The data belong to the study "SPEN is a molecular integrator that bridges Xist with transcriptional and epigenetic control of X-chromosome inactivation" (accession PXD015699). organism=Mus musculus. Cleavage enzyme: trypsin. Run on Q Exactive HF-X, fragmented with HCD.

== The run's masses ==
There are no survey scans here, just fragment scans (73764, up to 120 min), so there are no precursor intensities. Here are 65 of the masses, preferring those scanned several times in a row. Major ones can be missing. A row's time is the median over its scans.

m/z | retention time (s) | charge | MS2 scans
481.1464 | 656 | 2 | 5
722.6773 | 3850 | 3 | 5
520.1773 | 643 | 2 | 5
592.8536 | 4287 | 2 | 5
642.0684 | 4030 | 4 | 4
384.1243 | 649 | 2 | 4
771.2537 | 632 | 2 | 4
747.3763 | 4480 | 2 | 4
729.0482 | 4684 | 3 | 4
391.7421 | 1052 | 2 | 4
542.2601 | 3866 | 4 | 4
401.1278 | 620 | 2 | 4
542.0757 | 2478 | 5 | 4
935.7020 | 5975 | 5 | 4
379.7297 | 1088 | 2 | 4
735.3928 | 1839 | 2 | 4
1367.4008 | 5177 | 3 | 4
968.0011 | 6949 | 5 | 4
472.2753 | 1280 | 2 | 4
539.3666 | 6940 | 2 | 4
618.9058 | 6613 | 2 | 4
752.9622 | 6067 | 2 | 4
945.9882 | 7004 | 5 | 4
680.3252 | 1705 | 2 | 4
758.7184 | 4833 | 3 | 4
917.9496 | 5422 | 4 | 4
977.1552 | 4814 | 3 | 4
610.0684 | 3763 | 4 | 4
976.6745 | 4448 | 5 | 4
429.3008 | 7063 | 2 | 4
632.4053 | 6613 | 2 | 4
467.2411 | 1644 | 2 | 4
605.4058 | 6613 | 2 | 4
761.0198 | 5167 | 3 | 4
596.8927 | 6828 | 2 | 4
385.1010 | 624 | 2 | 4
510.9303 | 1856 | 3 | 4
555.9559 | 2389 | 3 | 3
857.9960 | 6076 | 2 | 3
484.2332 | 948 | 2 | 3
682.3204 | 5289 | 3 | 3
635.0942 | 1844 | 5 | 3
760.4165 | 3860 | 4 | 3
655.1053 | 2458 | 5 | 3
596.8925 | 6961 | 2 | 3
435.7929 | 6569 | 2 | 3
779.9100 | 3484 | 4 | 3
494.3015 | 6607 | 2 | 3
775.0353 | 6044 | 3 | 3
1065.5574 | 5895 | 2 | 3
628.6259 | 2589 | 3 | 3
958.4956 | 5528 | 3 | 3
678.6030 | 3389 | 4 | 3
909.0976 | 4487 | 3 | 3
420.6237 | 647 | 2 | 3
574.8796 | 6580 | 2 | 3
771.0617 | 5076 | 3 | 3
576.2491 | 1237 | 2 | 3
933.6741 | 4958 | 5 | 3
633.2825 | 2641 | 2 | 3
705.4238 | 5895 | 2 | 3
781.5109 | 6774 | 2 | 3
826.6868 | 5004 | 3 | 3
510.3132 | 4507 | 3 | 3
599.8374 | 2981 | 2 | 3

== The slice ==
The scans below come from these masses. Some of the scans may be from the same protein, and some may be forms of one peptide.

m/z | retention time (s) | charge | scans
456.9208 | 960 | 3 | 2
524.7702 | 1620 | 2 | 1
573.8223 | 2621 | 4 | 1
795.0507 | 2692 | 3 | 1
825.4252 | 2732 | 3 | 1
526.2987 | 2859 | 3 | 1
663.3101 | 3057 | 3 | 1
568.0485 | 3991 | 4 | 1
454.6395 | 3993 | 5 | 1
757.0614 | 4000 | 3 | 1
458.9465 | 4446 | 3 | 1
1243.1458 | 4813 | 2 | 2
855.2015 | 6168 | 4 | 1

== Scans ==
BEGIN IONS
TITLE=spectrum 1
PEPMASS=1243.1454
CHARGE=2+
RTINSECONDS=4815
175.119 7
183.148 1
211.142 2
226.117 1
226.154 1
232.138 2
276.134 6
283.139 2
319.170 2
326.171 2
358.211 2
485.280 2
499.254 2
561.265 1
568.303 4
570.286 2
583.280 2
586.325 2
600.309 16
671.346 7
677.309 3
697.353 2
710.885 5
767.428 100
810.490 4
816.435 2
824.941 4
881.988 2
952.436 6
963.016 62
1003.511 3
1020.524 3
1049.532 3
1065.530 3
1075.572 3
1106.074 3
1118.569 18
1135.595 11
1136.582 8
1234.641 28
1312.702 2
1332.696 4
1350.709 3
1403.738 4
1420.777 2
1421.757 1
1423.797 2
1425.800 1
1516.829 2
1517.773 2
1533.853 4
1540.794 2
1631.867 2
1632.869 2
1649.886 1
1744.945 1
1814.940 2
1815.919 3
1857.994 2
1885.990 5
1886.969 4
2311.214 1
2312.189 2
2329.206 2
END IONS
Fragment ions:
y1: 175.119
y2: 232.138
b2: 276.134
y3: 319.170
b5: 561.265
y11++: 568.303
y6-NH3: 583.280
y6: 600.309
y7: 671.346
y14++: 710.885
y15++: 767.428
y16-NH3++: 816.435
y16++: 824.941
b8: 952.436
y18++: 963.016
y19++: 1020.524
b9: 1065.530
y11: 1135.595
precursor-NH3++: 1234.641
b12-H2O: 1332.696
y14-NH3: 1403.738
y14: 1420.777
y15-NH3: 1516.829
y15: 1533.853
y16-NH3: 1631.867
y16-NH3 iso1: 1632.869
y17-NH3: 1744.945
b16: 1814.940
a17: 1857.994
b17: 1885.990
Assignment: FQIGDYLDIAITPPNRAPPSSGR
Confidence in the match: 0.98
Lower-ranked matches: nothing close

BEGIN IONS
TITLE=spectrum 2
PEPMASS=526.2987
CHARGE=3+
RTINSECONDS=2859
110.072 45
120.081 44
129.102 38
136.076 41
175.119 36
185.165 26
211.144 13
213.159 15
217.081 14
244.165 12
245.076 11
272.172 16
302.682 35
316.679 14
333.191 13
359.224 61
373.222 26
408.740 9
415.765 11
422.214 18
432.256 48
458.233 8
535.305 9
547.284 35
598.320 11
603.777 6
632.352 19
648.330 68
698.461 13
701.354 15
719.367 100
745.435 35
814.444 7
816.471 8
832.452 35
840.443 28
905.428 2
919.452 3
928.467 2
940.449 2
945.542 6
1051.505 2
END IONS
Fragment ions: no assignments
Assignment: no confident match

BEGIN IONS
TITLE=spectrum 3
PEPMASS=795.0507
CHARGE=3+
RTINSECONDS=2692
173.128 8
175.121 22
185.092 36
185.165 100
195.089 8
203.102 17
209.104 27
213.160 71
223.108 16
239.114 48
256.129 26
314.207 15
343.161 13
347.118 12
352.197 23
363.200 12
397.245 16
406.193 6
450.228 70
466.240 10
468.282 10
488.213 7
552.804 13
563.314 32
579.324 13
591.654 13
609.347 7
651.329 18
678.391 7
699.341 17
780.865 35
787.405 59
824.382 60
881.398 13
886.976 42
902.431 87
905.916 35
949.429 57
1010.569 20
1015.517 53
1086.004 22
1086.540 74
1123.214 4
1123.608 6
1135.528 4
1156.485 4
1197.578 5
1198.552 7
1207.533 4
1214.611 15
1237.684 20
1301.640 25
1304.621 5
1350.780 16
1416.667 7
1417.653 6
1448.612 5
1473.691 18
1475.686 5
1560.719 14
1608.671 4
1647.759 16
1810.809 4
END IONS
Fragment ions:
y1: 175.121
int TT-H2O: 185.092
a2: 185.165
int TT: 203.102
b2: 213.160
b3: 314.207
int SSGD: 347.118
y3: 363.200
b4-H2O: 397.245
y4: 450.228
b5-H2O: 468.282
y5: 563.314
y12++: 651.329
y15++: 780.865
y7: 787.405
y16++: 824.382
y8: 902.431
y17++: 905.916
y18++: 949.429
y9: 1015.517
y21++: 1086.004
y22++: 1135.528
y11-NH3: 1197.578
y11: 1214.611
y12: 1301.640
y13: 1416.667
y14: 1473.691
y15: 1560.719
y16: 1647.759
y17: 1810.809
Assignment: LVTTASYSSGDSQAIDSHISTSR
Confidence in the match: 0.99
Lower-ranked matches: nothing close

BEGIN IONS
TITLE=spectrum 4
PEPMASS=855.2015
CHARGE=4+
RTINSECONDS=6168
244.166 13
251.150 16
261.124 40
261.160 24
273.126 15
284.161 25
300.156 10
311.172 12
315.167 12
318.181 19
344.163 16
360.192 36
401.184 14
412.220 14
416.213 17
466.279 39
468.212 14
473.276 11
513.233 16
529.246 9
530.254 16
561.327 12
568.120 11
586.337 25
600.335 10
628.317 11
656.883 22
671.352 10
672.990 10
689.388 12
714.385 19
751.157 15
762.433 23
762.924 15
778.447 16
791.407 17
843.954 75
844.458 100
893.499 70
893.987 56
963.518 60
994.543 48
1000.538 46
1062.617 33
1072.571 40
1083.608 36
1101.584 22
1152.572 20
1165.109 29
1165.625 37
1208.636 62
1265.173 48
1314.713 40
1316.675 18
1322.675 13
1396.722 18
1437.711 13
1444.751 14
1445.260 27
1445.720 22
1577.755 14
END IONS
Fragment ions:
b3-H2O: 284.161
int SLN: 315.167
int PYV: 360.192
b4: 416.213
int PYVI: 473.276
b5-NH3: 513.233
b5: 530.254
y5: 561.327
y10++: 600.335
y11++: 656.883
y6: 689.388
y12++: 714.385
y24+++: 963.518
y9: 1062.617
y19++: 1165.109
y20++: 1208.636
y21++: 1265.173
y22++: 1314.713
y24++: 1444.751
y24++ iso1: 1445.260
b13-H2O: 1445.720
Assignment: TSLNNPYVISWSTLEREDIHFILQTLEAK
Confidence in the match: 0.90
Lower-ranked matches: nothing close

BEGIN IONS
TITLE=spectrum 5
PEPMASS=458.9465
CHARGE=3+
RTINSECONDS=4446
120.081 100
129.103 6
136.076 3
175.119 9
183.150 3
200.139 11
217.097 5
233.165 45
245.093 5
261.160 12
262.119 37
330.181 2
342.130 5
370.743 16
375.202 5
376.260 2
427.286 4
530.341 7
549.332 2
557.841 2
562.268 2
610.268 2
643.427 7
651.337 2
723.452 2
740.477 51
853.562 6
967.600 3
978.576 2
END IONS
Fragment ions:
imm F: 120.081
y1: 175.119
y3-NH3++: 200.139
a2: 233.165
b2: 261.160
int FN: 262.119
y6++: 370.743
int LFN: 375.202
y7++: 427.286
y4: 530.341
y9-NH3++: 549.332
y9++: 557.841
y5: 643.427
y6-NH3: 723.452
y6: 740.477
y7: 853.562
y8: 967.600
Assignment: FLFNLPLNIKR
Confidence in the match: 0.99
Lower-ranked matches: nothing close

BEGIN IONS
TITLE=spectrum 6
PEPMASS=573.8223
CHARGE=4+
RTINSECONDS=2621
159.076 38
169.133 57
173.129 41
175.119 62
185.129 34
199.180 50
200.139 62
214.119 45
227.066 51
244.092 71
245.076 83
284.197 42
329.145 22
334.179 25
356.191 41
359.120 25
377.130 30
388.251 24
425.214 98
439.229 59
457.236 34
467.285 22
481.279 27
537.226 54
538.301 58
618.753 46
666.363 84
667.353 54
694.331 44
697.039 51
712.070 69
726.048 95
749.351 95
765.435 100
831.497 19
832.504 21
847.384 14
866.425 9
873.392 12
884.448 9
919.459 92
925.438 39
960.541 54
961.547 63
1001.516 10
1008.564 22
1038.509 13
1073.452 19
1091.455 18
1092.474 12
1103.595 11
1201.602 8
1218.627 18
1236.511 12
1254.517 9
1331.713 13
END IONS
Fragment ions:
b2: 159.076
b9++: 481.279
y11++: 666.363
y18+++: 712.070
b7: 765.435
b9: 961.547
y17-NH3++: 1008.564
y9: 1103.595
y10-NH3: 1201.602
y10: 1218.627
y11: 1331.713
Assignment: SATVLRHPVLDESLIREQTK
Confidence in the match: 0.90
Lower-ranked matches: nothing close
Probable second peptide in the scan: EDHGRGYFEYIEENKYSR [z=4] - y1 175.119, b2 245.076, y3 425.214, y5 667.353, y7 925.438, b9 1091.455, b10 1254.517

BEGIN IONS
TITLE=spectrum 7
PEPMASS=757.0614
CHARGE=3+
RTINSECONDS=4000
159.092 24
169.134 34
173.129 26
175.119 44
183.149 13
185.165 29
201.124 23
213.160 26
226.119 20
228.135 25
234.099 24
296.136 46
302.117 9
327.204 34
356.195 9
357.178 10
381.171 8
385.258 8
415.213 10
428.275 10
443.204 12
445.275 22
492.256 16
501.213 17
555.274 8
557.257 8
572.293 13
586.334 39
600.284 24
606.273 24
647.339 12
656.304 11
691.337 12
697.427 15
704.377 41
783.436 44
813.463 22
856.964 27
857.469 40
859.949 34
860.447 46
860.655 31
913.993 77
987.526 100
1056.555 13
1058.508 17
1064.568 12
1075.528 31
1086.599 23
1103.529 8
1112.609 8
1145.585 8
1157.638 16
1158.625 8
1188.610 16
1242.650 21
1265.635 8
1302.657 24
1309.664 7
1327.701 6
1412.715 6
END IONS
Fragment ions:
y1: 175.119
b3: 296.136
a4: 415.213
b4: 443.204
y7++: 445.275
y4: 492.256
b5: 557.257
y17+++: 704.377
y13++: 783.436
y14++: 856.964
y14++ iso1: 857.469
y15++: 913.993
y16++: 987.526
b11: 1265.635
Assignment: GTHFNFAIVFMDLKRPGYR
Confidence in the match: 0.90
Lower-ranked matches: nothing close

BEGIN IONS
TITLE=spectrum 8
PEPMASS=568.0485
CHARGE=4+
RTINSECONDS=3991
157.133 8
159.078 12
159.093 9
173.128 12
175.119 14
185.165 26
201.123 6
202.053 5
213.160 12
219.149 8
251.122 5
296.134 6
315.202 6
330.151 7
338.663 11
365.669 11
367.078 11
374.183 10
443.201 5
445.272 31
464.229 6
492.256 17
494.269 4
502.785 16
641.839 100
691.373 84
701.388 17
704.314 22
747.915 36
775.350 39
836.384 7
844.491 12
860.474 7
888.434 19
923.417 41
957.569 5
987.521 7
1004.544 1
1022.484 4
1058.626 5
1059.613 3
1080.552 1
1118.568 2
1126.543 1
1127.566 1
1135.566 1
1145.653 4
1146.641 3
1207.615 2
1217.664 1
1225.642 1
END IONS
Same neutral mass as scan 7, at another charge and at about the same time. Shared peaks include that scan's b3, b4, y1, y4 and y7++.
Fragment ions:
b2: 159.078
y1: 175.119
int IV-CO: 185.165
int IV: 213.160
b3: 296.134
b4: 443.201
y7++: 445.272
y4: 492.256
y8-NH3++: 494.269
y8++: 502.785
y10++: 641.839
y11++: 691.373
b6: 704.314
y12++: 747.915
b7: 775.350
b8: 888.434
y9-NH3: 1118.568
Assignment: GTHFNFAIVFMDLKRPGYR
Confidence in the match: 0.99
Lower-ranked matches: nothing close

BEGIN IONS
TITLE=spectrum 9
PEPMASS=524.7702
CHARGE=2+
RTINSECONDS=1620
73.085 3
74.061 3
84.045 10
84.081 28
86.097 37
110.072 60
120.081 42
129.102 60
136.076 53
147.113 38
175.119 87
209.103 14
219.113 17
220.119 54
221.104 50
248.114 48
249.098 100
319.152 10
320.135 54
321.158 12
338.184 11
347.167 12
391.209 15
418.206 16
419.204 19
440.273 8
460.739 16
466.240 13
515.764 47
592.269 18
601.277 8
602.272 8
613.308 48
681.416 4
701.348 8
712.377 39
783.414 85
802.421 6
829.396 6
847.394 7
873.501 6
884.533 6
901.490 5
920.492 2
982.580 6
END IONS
Fragment ions:
imm Q-NH3: 84.045
imm H: 110.072
imm F: 120.081
imm Y: 136.076
y1: 175.119
int HA: 209.103
b2-H2O: 248.114
b2-NH3: 249.098
b3-H2O: 319.152
b3-NH3: 320.135
y2-NH3: 321.158
y2: 338.184
b4-NH3: 419.204
y7++: 460.739
y3: 466.240
precursor-H2O++: 515.764
y4: 613.308
y5: 712.377
y6: 783.414
Assignment: QHAVFQYR
Confidence in the match: 0.99
Lower-ranked matches: nothing close

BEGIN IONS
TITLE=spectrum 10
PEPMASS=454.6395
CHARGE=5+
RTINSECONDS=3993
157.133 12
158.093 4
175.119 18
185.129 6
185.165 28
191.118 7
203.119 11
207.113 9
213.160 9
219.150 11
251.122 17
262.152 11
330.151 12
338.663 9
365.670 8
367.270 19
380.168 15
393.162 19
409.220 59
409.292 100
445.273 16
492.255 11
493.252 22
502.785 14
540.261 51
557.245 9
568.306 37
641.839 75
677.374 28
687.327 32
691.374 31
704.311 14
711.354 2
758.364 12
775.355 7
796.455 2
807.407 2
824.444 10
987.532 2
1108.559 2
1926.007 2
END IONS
The same neutral mass as scan 7, in a different charge state and at about the same time. Recurring here: scan 7's b5, y1, y4, y7++ and y16++.
Fragment ions:
y1-NH3: 158.093
y1: 175.119
y7++: 445.273
y4: 492.255
y8++: 502.785
b5: 557.245
y9++: 568.306
y10++: 641.839
y11++: 691.374
b6: 704.311
b7: 775.355
y16++: 987.532
Assignment: GTHFNFAIVFMDLKRPGYR
Confidence in the match: 0.99
Lower-ranked matches: nothing close

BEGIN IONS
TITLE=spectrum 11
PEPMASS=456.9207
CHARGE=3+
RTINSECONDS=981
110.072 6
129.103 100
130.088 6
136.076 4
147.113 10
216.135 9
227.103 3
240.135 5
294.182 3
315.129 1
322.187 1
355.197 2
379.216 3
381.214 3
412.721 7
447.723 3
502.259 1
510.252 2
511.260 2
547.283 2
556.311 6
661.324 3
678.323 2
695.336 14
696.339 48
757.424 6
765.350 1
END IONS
Fragment ions:
y1-H2O: 129.103
y1-NH3: 130.088
y1: 147.113
b2-H2O: 240.135
b3: 355.197
y6++: 379.216
y4: 547.283
y9++: 556.311
y6: 757.424
Assignment: KEPEKPIDREK
Confidence in the match: 0.90
Lower-ranked matches: nothing close

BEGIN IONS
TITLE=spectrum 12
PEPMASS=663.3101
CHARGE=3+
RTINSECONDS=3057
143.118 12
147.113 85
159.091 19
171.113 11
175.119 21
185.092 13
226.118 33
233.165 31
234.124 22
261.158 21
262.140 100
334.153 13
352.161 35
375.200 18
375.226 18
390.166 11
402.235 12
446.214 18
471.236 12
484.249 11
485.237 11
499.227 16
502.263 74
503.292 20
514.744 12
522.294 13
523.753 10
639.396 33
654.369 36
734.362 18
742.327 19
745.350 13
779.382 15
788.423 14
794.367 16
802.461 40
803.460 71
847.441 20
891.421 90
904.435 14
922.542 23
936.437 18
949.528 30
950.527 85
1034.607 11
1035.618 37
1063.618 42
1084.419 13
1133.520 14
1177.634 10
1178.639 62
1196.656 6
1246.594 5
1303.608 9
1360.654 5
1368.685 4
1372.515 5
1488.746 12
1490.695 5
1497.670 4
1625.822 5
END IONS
Fragment ions:
y1: 147.113
imm W: 159.091
y2: 261.158
b3-H2O: 334.153
b3: 352.161
y4: 375.200
a4: 471.236
b4: 499.227
y5: 503.292
b6: 742.327
y14++: 745.350
y8: 788.423
y11: 1133.520
y12: 1246.594
y13: 1303.608
Assignment: VDHFWGLDDDGDLKGGNK
Confidence in the match: 0.99
Lower-ranked matches: nothing close

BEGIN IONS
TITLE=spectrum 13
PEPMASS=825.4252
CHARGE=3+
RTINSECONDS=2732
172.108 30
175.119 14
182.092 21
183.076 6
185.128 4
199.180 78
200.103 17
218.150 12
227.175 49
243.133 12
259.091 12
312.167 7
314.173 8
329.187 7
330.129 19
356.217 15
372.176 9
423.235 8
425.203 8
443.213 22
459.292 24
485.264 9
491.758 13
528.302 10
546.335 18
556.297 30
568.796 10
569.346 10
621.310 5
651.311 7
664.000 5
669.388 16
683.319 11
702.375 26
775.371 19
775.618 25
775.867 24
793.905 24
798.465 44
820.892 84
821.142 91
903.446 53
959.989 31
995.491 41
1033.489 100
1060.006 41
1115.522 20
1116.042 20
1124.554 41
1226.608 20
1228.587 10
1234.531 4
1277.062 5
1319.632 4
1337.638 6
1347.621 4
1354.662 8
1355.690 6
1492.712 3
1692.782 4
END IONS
Fragment ions:
a2: 199.180
int AAG: 200.103
y2: 218.150
b2: 227.175
y6-H2O++: 314.173
int EEA: 330.129
b3: 356.217
int LEE: 372.176
int LEEA: 443.213
y4: 459.292
b4: 485.264
a5: 528.302
b5: 556.297
b6: 669.388
y7: 702.375
y18++: 903.446
y19++: 959.989
y22-NH3++: 1116.042
y22++: 1124.554
y13: 1226.608
y14-NH3: 1337.638
y14: 1354.662
y17: 1692.782
Assignment: LLEEALISNHQAAGSTHGADLQAK
Confidence in the match: 0.90
Lower-ranked matches: nothing close

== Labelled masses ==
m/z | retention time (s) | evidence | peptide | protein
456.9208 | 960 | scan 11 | KEPEKPIDREK | Sap18
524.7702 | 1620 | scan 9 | QHAVFQYR | Snip1
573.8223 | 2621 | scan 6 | SATVLRHPVLDESLIREQTK | Sun1
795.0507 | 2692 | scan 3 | LVTTASYSSGDSQAIDSHISTSR | Sun1
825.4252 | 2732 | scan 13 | LLEEALISNHQAAGSTHGADLQAK | Recql5
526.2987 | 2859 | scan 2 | unknown | -
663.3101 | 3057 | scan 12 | VDHFWGLDDDGDLKGGNK | Sun1
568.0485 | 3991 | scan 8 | GTHFNFAIVFMDLKRPGYR | Sap18
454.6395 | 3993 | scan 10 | GTHFNFAIVFMDLKRPGYR | Sap18
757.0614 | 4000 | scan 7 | GTHFNFAIVFMDLKRPGYR | Sap18
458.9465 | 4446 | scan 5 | FLFNLPLNIKR | Exoc2
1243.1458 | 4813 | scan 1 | FQIGDYLDIAITPPNRAPPSSGR | Sap18
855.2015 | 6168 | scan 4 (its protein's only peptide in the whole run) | TSLNNPYVISWSTLEREDIHFILQTLEAK | Rpp38 (rests on one peptide)

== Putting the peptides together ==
- Scans 1, 7, 8, 10 and 11: 3 peptides of Histone deacetylase complex subunit SAP18 (Sap18, O55128). These scans cover residues 14-24, 84-102 and 127-149 of its 153 residues.
- Scans 3, 6 and 12: 3 peptides of SUN domain-containing protein 1 (Sun1, Q9D666). These scans cover residues 58-80 and 127-164 of its 913 residues.